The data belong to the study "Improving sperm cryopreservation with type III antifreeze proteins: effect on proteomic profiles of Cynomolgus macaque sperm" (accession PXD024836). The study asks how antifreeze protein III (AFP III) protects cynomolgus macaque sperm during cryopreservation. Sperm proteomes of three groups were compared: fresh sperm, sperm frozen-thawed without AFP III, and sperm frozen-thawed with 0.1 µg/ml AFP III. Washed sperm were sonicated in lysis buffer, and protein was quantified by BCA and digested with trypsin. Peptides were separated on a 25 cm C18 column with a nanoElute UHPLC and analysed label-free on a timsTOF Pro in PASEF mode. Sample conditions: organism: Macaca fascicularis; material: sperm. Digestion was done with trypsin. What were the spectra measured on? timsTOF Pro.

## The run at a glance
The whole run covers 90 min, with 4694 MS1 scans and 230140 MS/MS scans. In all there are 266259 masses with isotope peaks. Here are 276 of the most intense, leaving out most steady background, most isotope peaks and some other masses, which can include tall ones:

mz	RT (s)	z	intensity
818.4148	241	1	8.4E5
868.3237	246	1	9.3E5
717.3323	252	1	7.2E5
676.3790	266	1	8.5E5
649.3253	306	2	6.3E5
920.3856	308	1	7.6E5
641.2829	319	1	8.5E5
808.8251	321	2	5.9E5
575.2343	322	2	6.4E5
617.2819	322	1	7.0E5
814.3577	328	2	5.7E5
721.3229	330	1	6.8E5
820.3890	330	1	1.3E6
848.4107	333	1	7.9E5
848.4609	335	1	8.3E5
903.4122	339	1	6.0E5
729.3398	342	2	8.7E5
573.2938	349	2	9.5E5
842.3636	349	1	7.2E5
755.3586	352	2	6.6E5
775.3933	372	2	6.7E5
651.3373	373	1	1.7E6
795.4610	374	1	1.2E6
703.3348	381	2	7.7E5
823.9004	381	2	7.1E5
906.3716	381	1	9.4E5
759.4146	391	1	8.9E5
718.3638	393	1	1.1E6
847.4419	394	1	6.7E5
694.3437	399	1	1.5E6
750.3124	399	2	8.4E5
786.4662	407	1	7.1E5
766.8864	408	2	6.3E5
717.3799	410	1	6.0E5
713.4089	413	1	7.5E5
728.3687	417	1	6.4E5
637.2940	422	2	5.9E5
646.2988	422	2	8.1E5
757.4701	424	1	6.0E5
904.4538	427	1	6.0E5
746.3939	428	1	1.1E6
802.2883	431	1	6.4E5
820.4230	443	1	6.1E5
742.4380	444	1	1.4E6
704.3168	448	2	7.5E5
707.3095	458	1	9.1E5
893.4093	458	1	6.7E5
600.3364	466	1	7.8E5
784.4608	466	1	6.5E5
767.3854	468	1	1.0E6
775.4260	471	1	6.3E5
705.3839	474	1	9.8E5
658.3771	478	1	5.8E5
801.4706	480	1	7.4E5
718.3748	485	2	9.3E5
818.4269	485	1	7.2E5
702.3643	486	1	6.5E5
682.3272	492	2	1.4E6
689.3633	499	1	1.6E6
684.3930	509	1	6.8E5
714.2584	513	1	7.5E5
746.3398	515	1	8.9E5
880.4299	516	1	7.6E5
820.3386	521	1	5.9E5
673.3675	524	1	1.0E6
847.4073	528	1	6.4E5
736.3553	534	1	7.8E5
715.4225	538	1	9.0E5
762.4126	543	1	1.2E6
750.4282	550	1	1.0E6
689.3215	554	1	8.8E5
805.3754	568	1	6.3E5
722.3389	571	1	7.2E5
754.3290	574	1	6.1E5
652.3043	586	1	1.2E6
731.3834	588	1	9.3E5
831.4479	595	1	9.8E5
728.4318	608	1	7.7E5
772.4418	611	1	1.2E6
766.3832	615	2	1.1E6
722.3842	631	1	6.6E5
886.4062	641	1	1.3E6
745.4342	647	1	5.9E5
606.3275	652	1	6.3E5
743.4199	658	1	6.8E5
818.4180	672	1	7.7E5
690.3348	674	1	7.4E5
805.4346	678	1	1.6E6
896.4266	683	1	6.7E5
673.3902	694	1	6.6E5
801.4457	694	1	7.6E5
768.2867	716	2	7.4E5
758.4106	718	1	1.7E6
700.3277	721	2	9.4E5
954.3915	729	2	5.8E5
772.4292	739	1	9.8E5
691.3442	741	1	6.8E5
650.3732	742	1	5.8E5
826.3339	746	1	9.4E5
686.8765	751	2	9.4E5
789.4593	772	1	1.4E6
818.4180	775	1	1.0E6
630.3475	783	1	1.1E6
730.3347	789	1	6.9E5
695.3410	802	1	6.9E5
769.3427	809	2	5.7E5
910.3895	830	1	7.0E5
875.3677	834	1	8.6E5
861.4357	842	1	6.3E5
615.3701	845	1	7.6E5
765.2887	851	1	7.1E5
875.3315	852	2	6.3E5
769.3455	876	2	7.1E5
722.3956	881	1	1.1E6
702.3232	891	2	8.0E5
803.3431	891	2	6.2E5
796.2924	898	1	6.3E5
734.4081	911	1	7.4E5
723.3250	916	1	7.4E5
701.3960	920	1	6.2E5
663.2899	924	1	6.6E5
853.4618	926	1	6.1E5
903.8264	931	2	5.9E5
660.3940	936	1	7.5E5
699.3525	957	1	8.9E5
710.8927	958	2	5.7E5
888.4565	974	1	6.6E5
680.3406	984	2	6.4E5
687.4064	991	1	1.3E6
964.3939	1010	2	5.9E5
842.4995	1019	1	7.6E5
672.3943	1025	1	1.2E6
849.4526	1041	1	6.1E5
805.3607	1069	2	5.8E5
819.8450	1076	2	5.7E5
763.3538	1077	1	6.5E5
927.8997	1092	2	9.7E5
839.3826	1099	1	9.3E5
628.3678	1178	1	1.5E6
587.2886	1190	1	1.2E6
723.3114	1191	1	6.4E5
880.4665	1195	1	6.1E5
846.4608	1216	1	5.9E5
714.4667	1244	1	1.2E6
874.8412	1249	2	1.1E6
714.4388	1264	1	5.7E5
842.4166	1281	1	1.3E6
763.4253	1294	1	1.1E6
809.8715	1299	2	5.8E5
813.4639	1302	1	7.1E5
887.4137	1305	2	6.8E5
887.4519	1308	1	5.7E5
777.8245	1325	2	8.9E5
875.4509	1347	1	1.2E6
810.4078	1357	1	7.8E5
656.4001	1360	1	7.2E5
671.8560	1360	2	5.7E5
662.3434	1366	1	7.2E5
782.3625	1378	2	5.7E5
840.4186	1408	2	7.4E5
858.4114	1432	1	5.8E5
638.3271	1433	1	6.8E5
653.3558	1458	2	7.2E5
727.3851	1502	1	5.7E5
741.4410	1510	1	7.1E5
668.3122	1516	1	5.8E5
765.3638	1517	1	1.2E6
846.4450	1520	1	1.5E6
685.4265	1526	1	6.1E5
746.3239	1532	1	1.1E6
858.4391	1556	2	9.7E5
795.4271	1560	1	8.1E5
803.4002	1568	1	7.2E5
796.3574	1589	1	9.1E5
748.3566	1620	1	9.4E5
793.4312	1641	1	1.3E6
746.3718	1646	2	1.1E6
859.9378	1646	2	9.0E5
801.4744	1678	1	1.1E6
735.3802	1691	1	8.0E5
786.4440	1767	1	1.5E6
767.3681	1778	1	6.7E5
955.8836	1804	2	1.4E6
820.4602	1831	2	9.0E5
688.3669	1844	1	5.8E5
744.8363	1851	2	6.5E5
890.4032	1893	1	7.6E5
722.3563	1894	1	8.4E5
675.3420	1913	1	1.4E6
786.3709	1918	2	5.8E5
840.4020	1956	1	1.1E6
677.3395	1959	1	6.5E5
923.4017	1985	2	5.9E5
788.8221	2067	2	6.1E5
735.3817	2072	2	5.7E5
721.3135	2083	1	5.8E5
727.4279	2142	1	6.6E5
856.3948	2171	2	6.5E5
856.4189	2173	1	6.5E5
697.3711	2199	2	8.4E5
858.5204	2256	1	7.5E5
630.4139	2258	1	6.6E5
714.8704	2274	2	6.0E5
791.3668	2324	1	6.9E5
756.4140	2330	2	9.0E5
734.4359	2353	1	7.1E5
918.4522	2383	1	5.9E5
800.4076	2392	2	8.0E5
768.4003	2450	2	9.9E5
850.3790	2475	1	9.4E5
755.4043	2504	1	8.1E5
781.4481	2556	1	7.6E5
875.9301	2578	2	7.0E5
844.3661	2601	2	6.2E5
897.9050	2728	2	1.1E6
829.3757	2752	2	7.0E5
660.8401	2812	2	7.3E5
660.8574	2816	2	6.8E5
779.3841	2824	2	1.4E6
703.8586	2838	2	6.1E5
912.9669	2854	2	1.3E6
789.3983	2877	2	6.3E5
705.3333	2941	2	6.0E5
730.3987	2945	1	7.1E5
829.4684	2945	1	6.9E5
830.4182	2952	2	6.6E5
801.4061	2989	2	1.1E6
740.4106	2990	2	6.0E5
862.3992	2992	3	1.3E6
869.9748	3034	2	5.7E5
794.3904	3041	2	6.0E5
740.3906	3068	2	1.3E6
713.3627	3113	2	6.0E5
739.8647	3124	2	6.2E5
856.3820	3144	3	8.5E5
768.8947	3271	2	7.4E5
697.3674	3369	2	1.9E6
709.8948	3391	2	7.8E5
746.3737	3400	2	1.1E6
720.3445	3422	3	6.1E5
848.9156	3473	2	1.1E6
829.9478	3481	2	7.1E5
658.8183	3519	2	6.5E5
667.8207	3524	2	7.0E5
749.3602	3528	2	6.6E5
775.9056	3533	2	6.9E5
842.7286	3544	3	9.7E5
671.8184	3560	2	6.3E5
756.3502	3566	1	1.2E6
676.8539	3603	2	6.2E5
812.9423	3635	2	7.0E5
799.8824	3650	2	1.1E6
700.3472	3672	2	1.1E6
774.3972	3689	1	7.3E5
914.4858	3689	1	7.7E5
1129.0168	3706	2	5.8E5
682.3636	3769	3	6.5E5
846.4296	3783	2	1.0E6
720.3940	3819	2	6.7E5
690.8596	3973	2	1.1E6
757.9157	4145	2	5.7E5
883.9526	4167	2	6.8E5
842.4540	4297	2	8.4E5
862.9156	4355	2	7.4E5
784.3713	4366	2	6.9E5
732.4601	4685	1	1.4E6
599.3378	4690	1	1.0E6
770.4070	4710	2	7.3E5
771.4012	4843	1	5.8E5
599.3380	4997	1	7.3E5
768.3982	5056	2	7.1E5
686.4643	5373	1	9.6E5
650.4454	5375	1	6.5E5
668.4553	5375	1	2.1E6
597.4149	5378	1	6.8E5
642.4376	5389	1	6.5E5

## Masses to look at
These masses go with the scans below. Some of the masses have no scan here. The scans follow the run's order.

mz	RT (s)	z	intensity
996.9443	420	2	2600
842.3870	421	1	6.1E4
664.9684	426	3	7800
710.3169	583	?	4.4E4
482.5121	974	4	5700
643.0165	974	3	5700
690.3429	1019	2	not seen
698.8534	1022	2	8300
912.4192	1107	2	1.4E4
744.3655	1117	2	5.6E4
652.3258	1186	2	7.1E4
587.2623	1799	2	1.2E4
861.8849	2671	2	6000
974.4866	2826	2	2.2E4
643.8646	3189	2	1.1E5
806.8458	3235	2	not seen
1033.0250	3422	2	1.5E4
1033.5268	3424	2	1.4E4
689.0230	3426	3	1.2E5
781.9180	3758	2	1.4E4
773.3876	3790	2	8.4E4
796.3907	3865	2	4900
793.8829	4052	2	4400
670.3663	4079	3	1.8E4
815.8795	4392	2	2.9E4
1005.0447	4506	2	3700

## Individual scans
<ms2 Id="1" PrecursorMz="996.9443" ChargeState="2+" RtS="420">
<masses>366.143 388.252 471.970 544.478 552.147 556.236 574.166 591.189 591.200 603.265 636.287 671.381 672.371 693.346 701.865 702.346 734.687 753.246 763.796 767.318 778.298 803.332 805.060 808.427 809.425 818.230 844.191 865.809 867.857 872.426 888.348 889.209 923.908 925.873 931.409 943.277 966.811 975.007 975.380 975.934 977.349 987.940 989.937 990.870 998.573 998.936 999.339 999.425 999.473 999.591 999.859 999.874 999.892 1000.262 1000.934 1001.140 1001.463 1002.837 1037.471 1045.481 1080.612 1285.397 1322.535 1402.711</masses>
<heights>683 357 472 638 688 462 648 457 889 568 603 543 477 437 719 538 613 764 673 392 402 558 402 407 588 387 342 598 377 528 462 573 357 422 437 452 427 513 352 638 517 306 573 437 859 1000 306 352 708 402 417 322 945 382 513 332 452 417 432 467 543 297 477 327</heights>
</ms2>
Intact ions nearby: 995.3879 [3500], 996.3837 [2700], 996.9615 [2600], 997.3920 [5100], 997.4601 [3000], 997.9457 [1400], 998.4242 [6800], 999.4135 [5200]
Best match: TEC[Carbamidomethyl]AEPPRDEHPADGALK, probability 0.90
Fragment ions: 591.200 -> b5, 701.865 -> y13++, 803.332 -> b14++, 671.381 -> y7, 1322.535 -> b11, 693.346 -> y13-NH3++, 808.427 -> y8, 767.318 -> b7-H2O, 388.252 -> y4, 923.908 -> b17++, 1402.711 -> y13, 987.940 -> precursor-H2O++

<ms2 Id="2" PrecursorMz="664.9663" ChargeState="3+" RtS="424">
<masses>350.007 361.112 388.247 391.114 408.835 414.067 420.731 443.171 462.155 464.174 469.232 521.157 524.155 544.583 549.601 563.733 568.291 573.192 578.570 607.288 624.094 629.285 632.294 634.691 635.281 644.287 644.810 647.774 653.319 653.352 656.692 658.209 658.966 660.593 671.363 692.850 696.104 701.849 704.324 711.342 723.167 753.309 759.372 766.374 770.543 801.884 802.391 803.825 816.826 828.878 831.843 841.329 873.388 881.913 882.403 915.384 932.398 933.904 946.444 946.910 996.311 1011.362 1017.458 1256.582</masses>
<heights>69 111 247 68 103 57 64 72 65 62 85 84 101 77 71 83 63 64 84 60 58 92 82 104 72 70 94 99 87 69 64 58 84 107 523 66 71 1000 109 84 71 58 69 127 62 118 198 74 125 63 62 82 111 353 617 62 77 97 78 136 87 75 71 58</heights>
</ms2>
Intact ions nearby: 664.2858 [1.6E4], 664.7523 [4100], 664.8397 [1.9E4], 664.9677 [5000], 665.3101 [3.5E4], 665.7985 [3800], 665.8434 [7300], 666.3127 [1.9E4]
Best match: TEC[Carbamidomethyl]AEPPRDEHPADGALK, probability 0.99
Fragment ions: 701.849 -> y13++, 671.363 -> y7, 881.913 -> y16++, 388.247 -> y4, 802.391 -> y15++ isotope, 766.374 -> y14++, 801.884 -> y15++, 361.112 -> int(EC[Carbamidomethyl]A), 873.388 -> y16-NH3++, 644.810 -> y12-NH3++, 653.319 -> y12++, 469.232 -> y9++, 658.966 -> precursor-H2O+++, 946.444 -> y17++, 635.281 -> int(PRDEH), 653.352 -> y7-H2O, 692.850 -> y13-H2O++, 462.155 -> b4, 573.192 -> b5-H2O, 831.843 -> b15++, 915.384 -> b17-NH3++

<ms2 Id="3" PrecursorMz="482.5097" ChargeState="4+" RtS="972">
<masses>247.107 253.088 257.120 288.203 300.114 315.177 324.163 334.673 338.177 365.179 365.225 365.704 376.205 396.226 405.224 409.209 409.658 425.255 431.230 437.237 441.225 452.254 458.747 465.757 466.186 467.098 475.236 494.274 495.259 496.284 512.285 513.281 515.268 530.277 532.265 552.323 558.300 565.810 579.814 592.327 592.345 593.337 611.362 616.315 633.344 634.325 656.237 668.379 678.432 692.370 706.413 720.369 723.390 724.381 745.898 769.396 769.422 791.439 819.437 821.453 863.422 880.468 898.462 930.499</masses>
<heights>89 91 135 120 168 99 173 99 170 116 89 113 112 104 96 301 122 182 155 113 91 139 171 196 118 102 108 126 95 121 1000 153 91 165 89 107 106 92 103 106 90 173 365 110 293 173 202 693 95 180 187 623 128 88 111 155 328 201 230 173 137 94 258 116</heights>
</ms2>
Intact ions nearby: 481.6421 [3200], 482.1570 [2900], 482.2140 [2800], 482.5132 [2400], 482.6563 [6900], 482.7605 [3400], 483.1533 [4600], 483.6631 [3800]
Best match: VSHLRPEPLETGVSHLR, probability 0.90
Fragment ions: 512.285 -> y4, 668.379 -> y6, 611.362 -> y5, 769.422 -> y7, 898.462 -> y8, 819.437 -> b7, 791.439 -> a7, 425.255 -> y3, 324.163 -> b3, 593.337 -> b5, 458.747 -> b8++, 338.177 -> int(SHL), 494.274 -> y4-H2O, 496.284 -> int(LRPE), 288.203 -> y2, 437.237 -> b4, 376.205 -> y7-H2O++, 745.898 -> y13++, 579.814 -> b10++, 495.259 -> y4-NH3, 880.468 -> y8-H2O, 441.225 -> y8-NH3++

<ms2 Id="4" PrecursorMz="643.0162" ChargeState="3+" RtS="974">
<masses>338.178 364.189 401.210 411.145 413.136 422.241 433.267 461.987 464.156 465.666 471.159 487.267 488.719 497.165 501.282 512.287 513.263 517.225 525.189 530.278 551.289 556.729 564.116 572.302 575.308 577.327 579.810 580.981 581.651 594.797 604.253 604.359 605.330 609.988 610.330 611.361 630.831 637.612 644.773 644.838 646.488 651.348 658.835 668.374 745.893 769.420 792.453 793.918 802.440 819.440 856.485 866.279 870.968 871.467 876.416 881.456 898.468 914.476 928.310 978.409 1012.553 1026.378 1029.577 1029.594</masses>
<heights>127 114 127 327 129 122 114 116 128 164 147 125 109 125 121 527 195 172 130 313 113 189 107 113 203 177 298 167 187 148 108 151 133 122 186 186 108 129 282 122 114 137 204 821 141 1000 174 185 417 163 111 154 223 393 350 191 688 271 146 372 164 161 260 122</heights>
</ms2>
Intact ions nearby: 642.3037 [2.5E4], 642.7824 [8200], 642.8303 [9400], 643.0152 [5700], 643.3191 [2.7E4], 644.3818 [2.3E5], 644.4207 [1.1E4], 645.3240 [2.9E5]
Same neutral mass as scan 3, in a different charge state and at about the same time. Recurring here: scan 3's b7, b10++, y4, y5, y6, y7, y8 and y13++.
Best match: VSHLRPEPLETGVSHLR, probability 0.99
Fragment ions: 769.420 -> y7, 668.374 -> y6, 898.468 -> y8, 512.287 -> y4, 802.440 -> y14++, 871.467 -> y15++ isotope, 579.810 -> b10++, 914.476 -> y16++, 1029.577 -> b9, 870.968 -> y15++, 658.835 -> b12++, 610.330 -> y11-H2O++, 611.361 -> y5, 793.918 -> y14-NH3++, 580.981 -> y15+++, 1012.553 -> b9-NH3, 819.440 -> b7, 745.893 -> y13++, 651.348 -> y6-NH3, 338.178 -> int(SHL), 401.210 -> b7-H2O++, 609.988 -> y16+++

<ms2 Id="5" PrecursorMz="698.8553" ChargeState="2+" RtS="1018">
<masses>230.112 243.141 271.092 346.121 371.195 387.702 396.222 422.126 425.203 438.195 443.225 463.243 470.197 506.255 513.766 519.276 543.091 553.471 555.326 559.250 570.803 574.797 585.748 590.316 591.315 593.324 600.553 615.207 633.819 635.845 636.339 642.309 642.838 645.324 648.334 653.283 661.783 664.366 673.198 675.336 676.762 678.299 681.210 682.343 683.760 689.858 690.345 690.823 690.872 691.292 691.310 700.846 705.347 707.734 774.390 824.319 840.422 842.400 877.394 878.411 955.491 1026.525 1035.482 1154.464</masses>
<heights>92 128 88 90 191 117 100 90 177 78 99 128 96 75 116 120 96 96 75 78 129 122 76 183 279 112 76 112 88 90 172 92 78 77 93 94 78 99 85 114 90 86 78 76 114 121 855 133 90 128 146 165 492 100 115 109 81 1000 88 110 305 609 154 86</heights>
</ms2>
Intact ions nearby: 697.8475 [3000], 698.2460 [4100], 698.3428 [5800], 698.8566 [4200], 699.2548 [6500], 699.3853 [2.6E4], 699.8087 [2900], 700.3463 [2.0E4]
Best match: QELAIHDSLTNR, probability 0.90
Fragment ions: 842.400 -> y7, 690.345 -> precursor-NH3++, 1026.525 -> y9, 705.347 -> y6, 955.491 -> y8, 371.195 -> b3, 590.316 -> y5, 425.203 -> b4-NH3, 689.858 -> precursor-H2O++, 513.766 -> y9++, 675.336 -> b6-NH3, 230.112 -> a2, 877.394 -> b8-NH3

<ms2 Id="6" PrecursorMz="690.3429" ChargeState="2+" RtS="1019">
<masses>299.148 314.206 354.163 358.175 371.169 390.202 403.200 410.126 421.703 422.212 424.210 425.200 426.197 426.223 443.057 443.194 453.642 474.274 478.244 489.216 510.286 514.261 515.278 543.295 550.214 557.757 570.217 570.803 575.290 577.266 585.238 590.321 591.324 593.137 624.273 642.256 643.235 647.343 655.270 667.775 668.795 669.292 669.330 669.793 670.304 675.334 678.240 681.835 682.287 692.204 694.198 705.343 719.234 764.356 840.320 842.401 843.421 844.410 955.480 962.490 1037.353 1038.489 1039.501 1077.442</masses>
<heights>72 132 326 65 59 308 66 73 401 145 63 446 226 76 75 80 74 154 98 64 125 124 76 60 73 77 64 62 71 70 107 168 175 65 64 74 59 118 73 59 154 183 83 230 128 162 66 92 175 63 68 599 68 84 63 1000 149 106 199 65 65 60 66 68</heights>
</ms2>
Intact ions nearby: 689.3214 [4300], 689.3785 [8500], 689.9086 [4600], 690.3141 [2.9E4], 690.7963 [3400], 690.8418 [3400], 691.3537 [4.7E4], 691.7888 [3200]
Relative to scan 5, the neutral mass is about 17.02 Da lighter. The peaks in common include scan 5's y5, y6, y7 and y8. Moved by the same mass: that scan's b3 to 354.163.
Best match: [Gln->pyro-Glu]-QELAIHDSLTNR, probability 0.99
Fragment ions: 842.401 -> y7, 705.343 -> y6, 425.200 -> b4, 421.703 -> y7++, 354.163 -> b3, 390.202 -> y3, 955.480 -> y8, 590.321 -> y5, 675.334 -> b6, 647.343 -> a6, 478.244 -> y8++, 681.835 -> precursor-NH3++

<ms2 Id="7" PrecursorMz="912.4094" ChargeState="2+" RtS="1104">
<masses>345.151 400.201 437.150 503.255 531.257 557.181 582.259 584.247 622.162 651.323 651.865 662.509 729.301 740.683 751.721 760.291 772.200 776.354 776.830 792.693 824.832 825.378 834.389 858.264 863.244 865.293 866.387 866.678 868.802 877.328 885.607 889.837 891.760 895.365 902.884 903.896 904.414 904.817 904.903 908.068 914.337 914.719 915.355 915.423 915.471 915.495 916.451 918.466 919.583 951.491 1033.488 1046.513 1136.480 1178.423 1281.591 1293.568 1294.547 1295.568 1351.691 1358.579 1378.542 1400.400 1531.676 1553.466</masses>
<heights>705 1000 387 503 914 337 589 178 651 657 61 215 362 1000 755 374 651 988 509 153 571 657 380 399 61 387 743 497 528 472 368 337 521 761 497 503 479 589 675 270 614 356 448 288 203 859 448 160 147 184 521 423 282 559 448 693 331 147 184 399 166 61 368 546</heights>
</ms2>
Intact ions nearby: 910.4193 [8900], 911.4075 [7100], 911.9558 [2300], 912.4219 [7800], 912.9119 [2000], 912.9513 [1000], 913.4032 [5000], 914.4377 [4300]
Best match: WSASVSC[Carbamidomethyl]QTQDQTAVR, probability 0.50
Fragment ions: 531.257 -> b5, 345.151 -> b3, 1293.568 -> y11, 503.255 -> a5, 903.896 -> precursor-NH3++, 1046.513 -> y9, 760.291 -> b7-H2O, 1378.542 -> b12, 918.466 -> y8

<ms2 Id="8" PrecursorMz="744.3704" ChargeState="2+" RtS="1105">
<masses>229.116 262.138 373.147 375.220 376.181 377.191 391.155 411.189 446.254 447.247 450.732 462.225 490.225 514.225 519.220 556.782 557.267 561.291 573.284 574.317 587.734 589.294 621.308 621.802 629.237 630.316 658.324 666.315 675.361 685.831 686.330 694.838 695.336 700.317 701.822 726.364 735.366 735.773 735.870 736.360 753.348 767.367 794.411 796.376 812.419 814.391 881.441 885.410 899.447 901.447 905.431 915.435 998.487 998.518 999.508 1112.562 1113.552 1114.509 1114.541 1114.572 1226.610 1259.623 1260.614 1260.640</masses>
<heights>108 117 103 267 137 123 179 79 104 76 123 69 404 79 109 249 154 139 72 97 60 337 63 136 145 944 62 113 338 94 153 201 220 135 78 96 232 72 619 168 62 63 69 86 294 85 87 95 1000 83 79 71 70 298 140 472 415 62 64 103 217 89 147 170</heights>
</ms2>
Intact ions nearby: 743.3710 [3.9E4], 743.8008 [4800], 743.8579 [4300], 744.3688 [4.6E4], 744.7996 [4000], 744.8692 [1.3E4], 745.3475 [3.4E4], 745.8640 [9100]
Best match: VEFNVSHTQALDK, probability 0.99
Fragment ions: 899.447 -> y8, 630.316 -> y11++, 735.870 -> precursor-NH3++, 1112.562 -> y10, 490.225 -> b4, 675.361 -> y6, 589.294 -> b5, 998.518 -> y9, 812.419 -> y7, 375.220 -> y3, 556.782 -> y10++, 735.366 -> precursor-H2O++, 695.336 -> y12++ isotope, 1226.610 -> b11, 694.838 -> y12++, 391.155 -> int(EFN), 557.267 -> b10++, 686.330 -> y12-NH3++, 376.181 -> b3, 621.802 -> y11-NH3++, 262.138 -> y2, 229.116 -> b2, 446.254 -> y4, 373.147 -> int(EFN-H2O), 574.317 -> y5, 685.831 -> y12-H2O++, 1259.623 -> y11, 881.441 -> y8-H2O, 794.411 -> y7-H2O, 621.308 -> y11-H2O++, 658.324 -> b6-H2O

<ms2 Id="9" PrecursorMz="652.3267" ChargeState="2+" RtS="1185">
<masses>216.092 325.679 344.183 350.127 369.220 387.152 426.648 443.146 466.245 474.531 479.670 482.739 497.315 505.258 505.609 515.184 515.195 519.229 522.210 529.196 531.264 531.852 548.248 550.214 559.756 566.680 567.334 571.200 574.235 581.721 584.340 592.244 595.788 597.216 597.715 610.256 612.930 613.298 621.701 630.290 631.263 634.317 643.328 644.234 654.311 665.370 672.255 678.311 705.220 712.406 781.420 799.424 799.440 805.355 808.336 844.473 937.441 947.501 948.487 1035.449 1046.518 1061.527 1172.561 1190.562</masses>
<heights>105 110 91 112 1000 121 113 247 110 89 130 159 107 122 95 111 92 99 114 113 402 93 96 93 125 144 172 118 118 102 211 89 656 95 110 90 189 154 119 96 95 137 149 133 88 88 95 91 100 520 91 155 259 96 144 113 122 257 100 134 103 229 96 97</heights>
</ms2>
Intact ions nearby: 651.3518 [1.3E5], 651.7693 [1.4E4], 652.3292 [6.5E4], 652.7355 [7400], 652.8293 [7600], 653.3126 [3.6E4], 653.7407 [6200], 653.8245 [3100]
Best match: IEDFSQSKPPR, probability 0.99
Fragment ions: 369.220 -> y3, 595.788 -> y10++, 712.406 -> y6, 531.264 -> y9++, 799.440 -> y7, 1061.527 -> y9, 584.340 -> y5, 643.328 -> precursor-H2O++, 574.235 -> b5-H2O, 497.315 -> y4, 1190.562 -> y10, 1172.561 -> y10-H2O, 781.420 -> y7-H2O, 592.244 -> b5

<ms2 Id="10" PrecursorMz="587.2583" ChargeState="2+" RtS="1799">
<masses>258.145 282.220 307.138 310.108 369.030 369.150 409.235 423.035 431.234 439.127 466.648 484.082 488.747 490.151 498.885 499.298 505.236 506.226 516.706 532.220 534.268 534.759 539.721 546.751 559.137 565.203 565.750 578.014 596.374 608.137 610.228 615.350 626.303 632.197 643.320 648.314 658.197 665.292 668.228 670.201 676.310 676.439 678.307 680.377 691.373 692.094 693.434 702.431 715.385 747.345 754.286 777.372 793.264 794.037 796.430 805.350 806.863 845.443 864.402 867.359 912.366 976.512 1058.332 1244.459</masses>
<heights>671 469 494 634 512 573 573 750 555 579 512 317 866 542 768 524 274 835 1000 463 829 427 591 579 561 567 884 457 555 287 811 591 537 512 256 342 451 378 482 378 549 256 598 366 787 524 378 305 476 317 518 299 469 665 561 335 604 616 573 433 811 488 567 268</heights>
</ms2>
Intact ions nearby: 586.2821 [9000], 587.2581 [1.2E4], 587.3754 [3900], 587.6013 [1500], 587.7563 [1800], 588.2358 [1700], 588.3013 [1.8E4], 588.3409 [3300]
Best match: DGHSVEELC[Carbamidomethyl]K, probability 0.80
Fragment ions: 310.108 -> b3, 678.307 -> y5, 864.402 -> y7, 754.286 -> b7, 307.138 -> y2, 867.359 -> b8, 777.372 -> y6

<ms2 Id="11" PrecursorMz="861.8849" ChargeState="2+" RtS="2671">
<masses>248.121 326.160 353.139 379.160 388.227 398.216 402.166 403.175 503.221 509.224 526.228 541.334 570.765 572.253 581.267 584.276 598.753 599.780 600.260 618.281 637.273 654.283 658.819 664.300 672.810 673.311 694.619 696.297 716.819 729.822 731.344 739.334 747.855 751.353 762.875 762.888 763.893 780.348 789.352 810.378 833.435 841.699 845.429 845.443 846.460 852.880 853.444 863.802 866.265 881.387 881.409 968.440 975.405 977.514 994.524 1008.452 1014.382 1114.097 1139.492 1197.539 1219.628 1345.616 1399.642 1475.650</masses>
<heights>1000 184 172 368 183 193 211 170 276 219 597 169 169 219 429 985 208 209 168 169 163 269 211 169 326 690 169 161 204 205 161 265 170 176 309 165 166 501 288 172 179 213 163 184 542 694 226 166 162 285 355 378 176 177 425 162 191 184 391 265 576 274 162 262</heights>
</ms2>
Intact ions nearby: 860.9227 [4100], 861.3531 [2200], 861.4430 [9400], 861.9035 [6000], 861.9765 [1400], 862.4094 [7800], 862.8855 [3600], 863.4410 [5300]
Best match: FHLGEPEASTQFMTQ, probability 0.99
Fragment ions: 248.121 -> y2, 584.276 -> b5, 852.880 -> precursor-H2O++, 526.228 -> y4, 780.348 -> b14-NH3++, 1139.492 -> y10, 968.440 -> b9, 379.160 -> y3, 881.409 -> b8, 672.810 -> b12++, 654.283 -> y5, 1197.539 -> b11, 1475.650 -> b13, 729.822 -> b13-NH3++, 398.216 -> b3, 810.378 -> b7, 664.300 -> b12-NH3++

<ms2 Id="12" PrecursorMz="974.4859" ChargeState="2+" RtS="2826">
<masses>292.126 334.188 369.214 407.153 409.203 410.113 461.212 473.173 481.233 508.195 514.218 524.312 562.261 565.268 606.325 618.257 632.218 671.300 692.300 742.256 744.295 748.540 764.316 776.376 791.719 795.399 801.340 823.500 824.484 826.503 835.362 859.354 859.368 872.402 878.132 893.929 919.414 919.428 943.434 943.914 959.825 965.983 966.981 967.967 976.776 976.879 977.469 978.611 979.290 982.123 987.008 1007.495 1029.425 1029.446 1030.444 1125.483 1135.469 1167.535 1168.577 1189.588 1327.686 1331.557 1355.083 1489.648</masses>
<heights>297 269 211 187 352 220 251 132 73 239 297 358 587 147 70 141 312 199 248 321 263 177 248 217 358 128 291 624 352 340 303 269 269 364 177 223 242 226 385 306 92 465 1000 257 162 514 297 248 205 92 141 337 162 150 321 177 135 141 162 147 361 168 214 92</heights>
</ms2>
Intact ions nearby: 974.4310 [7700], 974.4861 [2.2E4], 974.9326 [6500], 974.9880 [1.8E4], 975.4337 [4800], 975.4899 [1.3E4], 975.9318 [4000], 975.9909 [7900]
Best match: QYDTLC[Carbamidomethyl]ESKPLAQGPLK, probability 0.40
Fragment ions: 823.500 -> y8, 965.983 -> precursor-NH3++, 1327.686 -> y12, 292.126 -> b2, 508.195 -> b4, 407.153 -> b3, 1125.483 -> b9

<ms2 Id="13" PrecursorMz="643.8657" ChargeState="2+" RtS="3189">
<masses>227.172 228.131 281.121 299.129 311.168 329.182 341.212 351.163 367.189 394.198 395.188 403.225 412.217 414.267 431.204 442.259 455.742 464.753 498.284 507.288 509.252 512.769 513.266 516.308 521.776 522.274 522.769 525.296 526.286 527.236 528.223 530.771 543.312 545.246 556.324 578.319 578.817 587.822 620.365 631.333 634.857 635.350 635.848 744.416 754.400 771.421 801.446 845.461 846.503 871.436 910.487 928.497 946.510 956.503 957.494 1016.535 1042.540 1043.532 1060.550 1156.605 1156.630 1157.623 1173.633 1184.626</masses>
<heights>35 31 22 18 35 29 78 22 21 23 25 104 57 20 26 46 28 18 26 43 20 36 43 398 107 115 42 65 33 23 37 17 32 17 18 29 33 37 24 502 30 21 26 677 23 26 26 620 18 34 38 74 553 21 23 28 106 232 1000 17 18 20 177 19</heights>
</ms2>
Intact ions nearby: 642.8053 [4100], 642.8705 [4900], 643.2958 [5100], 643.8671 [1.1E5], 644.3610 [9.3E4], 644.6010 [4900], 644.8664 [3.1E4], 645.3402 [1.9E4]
Best match: ILNTTLDLLDR, probability 0.99
Fragment ions: 1060.550 -> y9, 744.416 -> y6, 845.461 -> y7, 946.510 -> y8, 631.333 -> y5, 516.308 -> y4, 1043.532 -> y9-NH3, 1173.633 -> y10, 522.274 -> y9-H2O++ isotope, 521.776 -> y9-H2O++, 1042.540 -> y9-H2O, 403.225 -> y3, 341.212 -> b3, 928.497 -> y8-H2O, 525.296 -> b5-H2O, 442.259 -> b4, 227.172 -> b2, 578.817 -> y10-H2O++ isotope, 543.312 -> b5, 228.131 -> int(LN), 634.857 -> precursor-H2O++, 578.319 -> y10-H2O++, 771.421 -> b7, 635.848 -> precursor-NH3++ isotope, 635.350 -> precursor-NH3++, 414.267 -> a4, 464.753 -> y8-H2O++, 1156.605 -> y10-NH3

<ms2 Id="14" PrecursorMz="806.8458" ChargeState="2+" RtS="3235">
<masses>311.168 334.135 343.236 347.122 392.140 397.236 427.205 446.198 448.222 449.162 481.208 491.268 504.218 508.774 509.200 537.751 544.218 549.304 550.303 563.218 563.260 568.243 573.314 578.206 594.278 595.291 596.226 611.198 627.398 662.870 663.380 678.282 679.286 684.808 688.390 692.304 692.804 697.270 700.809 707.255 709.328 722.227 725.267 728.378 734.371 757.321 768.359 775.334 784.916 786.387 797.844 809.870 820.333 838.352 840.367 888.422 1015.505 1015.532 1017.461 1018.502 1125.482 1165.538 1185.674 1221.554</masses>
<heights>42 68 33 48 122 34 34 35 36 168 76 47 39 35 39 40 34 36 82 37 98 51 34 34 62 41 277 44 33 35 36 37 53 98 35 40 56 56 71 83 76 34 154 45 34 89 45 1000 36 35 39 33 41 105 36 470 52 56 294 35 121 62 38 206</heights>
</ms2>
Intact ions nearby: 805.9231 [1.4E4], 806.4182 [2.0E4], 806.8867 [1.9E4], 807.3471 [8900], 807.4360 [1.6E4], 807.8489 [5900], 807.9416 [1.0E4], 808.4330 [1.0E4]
Best match: DEFGFEIPDTDAEK, probability 0.99
Fragment ions: 775.334 -> y7, 888.422 -> y8, 1017.461 -> y9, 596.226 -> b5, 1221.554 -> y11, 449.162 -> b4, 725.267 -> b6, 392.140 -> b3, 838.352 -> b7, 563.260 -> y5, 684.808 -> y12++, 757.321 -> y7-H2O, 707.255 -> b6-H2O, 334.135 -> int(EFG), 697.270 -> a6, 820.333 -> b7-H2O, 797.844 -> precursor-H2O++, 678.282 -> y6

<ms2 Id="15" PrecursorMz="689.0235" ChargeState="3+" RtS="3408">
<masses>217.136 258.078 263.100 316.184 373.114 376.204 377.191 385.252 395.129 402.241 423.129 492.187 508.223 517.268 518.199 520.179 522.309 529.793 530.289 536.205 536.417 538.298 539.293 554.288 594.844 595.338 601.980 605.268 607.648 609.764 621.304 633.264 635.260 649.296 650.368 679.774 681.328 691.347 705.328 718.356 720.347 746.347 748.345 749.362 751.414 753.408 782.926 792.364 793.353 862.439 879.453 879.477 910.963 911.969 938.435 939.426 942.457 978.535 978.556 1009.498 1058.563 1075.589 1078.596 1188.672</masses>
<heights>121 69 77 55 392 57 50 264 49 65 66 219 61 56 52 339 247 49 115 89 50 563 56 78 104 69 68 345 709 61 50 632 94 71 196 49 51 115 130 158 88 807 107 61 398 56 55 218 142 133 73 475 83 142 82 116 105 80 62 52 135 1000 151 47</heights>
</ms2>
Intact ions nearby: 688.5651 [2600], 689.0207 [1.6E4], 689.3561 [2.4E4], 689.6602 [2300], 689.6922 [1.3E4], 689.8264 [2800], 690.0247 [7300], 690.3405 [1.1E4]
Best match: MIPC[Carbamidomethyl]DFLIPVQTQHPIR, probability 0.99
Fragment ions: 1075.589 -> y9, 746.347 -> int(PC[Carbamidomethyl]DFLI), 607.648 -> y15+++, 633.264 -> int(PC[Carbamidomethyl]DFL), 538.298 -> y9++, 879.477 -> y7, 751.414 -> y6, 373.114 -> int(PC[Carbamidomethyl]D), 520.179 -> int(PC[Carbamidomethyl]DF), 385.252 -> y3, 522.309 -> y4, 650.368 -> y5, 1058.563 -> y9-NH3, 862.439 -> y14++, 217.136 -> a2, 691.347 -> int(PVQTQH), 594.844 -> y10++, 910.963 -> y15++, 978.535 -> y8, 554.288 -> int(PVQTQ), 423.129 -> int(C[Carbamidomethyl]DF), 1188.672 -> y10

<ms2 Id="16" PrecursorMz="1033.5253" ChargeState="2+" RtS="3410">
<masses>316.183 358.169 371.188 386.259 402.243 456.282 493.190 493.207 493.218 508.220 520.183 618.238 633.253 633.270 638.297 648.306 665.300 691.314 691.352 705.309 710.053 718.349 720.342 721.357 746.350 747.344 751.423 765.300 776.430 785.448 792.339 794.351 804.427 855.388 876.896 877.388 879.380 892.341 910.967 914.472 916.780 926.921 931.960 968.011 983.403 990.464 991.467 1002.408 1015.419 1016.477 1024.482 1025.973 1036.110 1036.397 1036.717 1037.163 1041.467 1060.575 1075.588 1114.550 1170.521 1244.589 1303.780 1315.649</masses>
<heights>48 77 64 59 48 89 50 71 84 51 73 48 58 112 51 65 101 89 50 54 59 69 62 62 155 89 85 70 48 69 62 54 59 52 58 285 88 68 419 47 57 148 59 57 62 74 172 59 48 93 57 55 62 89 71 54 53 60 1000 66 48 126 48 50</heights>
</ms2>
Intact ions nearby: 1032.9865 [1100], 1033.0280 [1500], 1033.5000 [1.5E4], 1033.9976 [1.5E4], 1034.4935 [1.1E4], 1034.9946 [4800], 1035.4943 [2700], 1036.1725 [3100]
Best match: none found

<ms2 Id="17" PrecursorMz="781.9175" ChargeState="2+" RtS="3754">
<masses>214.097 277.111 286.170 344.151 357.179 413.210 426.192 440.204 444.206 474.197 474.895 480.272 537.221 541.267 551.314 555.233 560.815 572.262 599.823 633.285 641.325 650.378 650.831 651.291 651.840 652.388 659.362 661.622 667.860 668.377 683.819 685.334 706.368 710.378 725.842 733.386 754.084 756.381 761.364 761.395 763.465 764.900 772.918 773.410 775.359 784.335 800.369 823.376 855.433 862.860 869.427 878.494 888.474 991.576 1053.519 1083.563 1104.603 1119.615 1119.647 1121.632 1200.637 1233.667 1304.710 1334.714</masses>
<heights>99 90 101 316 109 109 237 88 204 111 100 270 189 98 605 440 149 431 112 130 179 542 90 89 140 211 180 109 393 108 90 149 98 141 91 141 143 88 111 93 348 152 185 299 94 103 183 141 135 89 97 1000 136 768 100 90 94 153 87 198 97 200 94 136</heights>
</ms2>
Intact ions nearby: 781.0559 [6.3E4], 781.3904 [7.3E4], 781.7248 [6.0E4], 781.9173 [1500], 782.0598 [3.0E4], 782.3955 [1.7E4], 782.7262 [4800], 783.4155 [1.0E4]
Best match: VETNQLDLVASFVK, probability 0.99
Fragment ions: 878.494 -> y8, 991.576 -> y9, 551.314 -> y5, 650.378 -> y6, 555.233 -> b5-NH3, 572.262 -> b5, 667.860 -> y12++, 763.465 -> y7, 344.151 -> int(TNQ), 773.410 -> precursor-NH3++, 480.272 -> y4, 426.192 -> b4-H2O, 444.206 -> b4, 1233.667 -> y11, 772.918 -> precursor-H2O++, 800.369 -> b7, 659.362 -> y12-NH3++, 685.334 -> b6, 1334.714 -> y12, 1083.563 -> b10, 1119.647 -> y10

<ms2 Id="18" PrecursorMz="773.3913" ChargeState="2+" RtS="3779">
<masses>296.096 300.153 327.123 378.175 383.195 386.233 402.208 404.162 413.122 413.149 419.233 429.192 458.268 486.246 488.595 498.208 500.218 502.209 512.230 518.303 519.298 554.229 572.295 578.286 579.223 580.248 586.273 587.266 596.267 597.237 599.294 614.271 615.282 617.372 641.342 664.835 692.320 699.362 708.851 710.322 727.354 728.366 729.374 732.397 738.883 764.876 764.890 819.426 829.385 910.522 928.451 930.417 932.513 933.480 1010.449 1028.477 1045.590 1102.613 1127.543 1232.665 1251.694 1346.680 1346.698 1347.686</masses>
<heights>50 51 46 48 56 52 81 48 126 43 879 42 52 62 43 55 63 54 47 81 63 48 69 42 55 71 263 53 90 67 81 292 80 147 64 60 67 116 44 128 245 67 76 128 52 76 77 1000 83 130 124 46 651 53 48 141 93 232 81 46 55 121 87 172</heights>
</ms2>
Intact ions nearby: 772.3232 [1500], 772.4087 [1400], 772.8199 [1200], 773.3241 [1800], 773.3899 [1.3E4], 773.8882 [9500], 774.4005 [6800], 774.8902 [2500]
Best match: AQDEGLLSDVVPFR, probability 0.99
Fragment ions: 819.426 -> y7, 419.233 -> y3, 932.513 -> y8, 614.271 -> b6, 586.273 -> a6, 727.354 -> b7, 1102.613 -> y10, 1347.686 -> y12 isotope, 617.372 -> y5, 1028.477 -> b10, 710.322 -> b7-NH3, 732.397 -> y6, 1346.680 -> y12, 699.362 -> a7, 1045.590 -> y9, 596.267 -> b6-H2O, 518.303 -> y4, 402.208 -> y3-NH3, 1127.543 -> b11, 764.876 -> precursor-NH3++, 664.835 -> y12-H2O++, 300.153 -> int(EGL)

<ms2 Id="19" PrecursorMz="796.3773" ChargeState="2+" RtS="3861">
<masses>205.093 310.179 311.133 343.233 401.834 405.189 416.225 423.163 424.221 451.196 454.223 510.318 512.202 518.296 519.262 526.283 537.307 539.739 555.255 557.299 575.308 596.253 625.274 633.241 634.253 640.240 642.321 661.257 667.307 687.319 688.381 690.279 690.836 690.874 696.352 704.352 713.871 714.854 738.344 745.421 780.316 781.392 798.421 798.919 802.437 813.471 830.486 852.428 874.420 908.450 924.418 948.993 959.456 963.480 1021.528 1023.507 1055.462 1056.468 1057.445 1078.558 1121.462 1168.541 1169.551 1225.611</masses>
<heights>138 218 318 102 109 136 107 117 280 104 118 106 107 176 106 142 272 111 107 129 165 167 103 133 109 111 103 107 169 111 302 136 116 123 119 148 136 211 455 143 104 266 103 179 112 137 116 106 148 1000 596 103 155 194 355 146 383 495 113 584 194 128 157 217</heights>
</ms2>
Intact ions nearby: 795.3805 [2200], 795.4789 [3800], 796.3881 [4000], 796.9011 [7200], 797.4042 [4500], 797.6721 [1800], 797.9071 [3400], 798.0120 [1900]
Best match: YFLLMQYDELEK, probability 0.98
Fragment ions: 924.418 -> y7, 1056.468 -> b8-H2O, 1055.462 -> y8, 311.133 -> b2, 424.221 -> b3, 537.307 -> b4, 714.854 -> y11++, 1169.551 -> y9 isotope, 959.456 -> b7, 1168.541 -> y9, 423.163 -> int(MQY), 1057.445 -> b8-NH3

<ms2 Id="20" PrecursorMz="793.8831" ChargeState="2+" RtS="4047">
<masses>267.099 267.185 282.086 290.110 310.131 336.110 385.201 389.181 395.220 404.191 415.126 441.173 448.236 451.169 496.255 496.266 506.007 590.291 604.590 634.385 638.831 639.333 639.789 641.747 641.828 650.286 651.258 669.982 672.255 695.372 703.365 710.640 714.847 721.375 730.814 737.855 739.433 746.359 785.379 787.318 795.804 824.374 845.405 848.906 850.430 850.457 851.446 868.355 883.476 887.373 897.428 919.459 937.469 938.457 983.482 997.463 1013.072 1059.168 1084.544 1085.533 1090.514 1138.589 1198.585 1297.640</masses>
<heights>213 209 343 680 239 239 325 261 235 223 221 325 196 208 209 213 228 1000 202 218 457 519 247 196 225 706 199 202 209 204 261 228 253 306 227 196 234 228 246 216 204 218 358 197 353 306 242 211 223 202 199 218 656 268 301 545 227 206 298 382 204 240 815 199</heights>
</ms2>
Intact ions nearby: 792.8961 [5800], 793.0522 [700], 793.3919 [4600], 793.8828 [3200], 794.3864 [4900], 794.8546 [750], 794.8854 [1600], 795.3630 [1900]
Best match: TGMVNFSFLNTMKP, probability 0.99
Fragment ions: 590.291 -> y5, 1198.585 -> y10, 650.286 -> b6, 290.110 -> b3, 937.469 -> y8, 997.463 -> b9, 850.457 -> y7, 1084.544 -> y9, 389.181 -> b4, 703.365 -> y6, 714.847 -> y12++, 785.379 -> precursor-NH3++, 919.459 -> y8-H2O, 1297.640 -> y11

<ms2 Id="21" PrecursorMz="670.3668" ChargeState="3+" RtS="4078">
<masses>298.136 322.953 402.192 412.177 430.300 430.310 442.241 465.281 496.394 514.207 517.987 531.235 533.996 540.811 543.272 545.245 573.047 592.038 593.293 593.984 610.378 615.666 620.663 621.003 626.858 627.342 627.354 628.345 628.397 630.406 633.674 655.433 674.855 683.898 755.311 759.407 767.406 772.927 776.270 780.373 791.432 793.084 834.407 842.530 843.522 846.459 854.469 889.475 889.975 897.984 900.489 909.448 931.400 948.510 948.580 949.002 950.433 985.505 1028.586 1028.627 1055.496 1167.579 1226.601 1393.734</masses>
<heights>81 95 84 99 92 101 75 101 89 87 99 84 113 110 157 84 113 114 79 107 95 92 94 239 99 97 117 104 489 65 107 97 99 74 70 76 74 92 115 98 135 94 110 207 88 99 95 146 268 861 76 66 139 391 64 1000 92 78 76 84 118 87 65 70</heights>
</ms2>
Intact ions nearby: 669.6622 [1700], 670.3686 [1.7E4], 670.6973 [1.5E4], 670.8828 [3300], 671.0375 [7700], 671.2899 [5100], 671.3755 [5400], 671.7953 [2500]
Best match: ITSQDVLHSWTIPTLGLK, probability 0.90
Fragment ions: 897.984 -> y16++, 628.397 -> y6, 948.510 -> y17++, 889.975 -> y16-NH3++ isotope, 842.530 -> y8, 889.475 -> y16-NH3++, 626.858 -> y11++, 854.469 -> y15++, 430.300 -> y4, 1167.579 -> b10, 545.245 -> b5

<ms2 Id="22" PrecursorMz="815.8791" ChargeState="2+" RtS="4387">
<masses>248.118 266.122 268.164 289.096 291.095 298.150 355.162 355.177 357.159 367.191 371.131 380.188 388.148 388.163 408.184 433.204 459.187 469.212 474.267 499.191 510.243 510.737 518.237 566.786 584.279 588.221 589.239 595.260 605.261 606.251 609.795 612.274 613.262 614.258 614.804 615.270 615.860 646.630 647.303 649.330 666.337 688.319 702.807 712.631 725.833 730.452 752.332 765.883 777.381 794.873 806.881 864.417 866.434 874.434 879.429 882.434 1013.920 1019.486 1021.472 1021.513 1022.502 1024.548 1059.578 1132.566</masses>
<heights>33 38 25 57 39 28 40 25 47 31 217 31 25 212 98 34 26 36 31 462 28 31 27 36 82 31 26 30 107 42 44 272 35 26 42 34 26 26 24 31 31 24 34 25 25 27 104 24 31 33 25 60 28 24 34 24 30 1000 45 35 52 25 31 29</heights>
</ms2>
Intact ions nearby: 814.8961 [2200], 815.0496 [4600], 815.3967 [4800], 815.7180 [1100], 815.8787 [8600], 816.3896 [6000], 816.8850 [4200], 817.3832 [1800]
Best match: not identified

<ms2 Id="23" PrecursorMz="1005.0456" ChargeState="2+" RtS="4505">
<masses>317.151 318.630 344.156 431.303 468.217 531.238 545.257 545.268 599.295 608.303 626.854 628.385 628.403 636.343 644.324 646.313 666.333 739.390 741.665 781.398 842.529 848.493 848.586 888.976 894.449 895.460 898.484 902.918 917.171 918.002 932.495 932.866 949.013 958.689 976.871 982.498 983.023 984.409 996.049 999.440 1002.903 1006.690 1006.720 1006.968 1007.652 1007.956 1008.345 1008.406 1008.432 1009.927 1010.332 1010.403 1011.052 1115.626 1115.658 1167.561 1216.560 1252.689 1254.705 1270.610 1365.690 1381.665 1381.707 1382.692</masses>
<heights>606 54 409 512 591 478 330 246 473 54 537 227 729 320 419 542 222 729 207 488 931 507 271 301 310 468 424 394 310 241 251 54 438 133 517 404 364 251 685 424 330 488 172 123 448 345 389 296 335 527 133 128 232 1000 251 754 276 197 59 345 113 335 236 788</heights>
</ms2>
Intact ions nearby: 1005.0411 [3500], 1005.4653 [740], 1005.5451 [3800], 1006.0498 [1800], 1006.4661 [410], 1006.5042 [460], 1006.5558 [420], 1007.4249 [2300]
Best match: ITSQDVLHSWTIPTLGLK, probability 0.50
Fragment ions: 842.529 -> y8, 1167.561 -> b10, 628.403 -> y6, 739.390 -> b7-H2O, 996.049 -> precursor-H2O++, 626.854 -> y11++, 781.398 -> b14-H2O++, 644.324 -> b6, 545.257 -> b5, 888.976 -> y16-H2O++, 1115.658 -> y10, 1381.707 -> b12, 1252.689 -> y11

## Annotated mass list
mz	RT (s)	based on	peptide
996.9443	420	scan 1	TEC[Carbamidomethyl]AEPPRDEHPADGALK
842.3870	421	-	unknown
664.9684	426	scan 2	TEC[Carbamidomethyl]AEPPRDEHPADGALK
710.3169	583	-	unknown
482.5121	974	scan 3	VSHLRPEPLETGVSHLR
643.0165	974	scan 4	VSHLRPEPLETGVSHLR
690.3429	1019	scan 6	[Gln->pyro-Glu]-QELAIHDSLTNR
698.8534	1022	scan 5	QELAIHDSLTNR
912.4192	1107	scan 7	WSASVSC[Carbamidomethyl]QTQDQTAVR (only a guess)
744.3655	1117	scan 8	VEFNVSHTQALDK
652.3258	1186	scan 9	IEDFSQSKPPR
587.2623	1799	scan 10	DGHSVEELC[Carbamidomethyl]K (uncertain)
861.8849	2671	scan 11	FHLGEPEASTQFMTQ
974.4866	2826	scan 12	QYDTLC[Carbamidomethyl]ESKPLAQGPLK (only a guess)
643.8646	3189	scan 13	ILNTTLDLLDR
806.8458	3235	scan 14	DEFGFEIPDTDAEK
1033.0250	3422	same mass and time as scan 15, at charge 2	MIPC[Carbamidomethyl]DFLIPVQTQHPIR
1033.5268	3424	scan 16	unknown
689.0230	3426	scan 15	MIPC[Carbamidomethyl]DFLIPVQTQHPIR
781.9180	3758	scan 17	VETNQLDLVASFVK
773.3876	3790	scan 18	AQDEGLLSDVVPFR
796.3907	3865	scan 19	YFLLMQYDELEK
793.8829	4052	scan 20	TGMVNFSFLNTMKP
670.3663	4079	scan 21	ITSQDVLHSWTIPTLGLK
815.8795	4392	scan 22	unknown
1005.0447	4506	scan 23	ITSQDVLHSWTIPTLGLK (only a guess)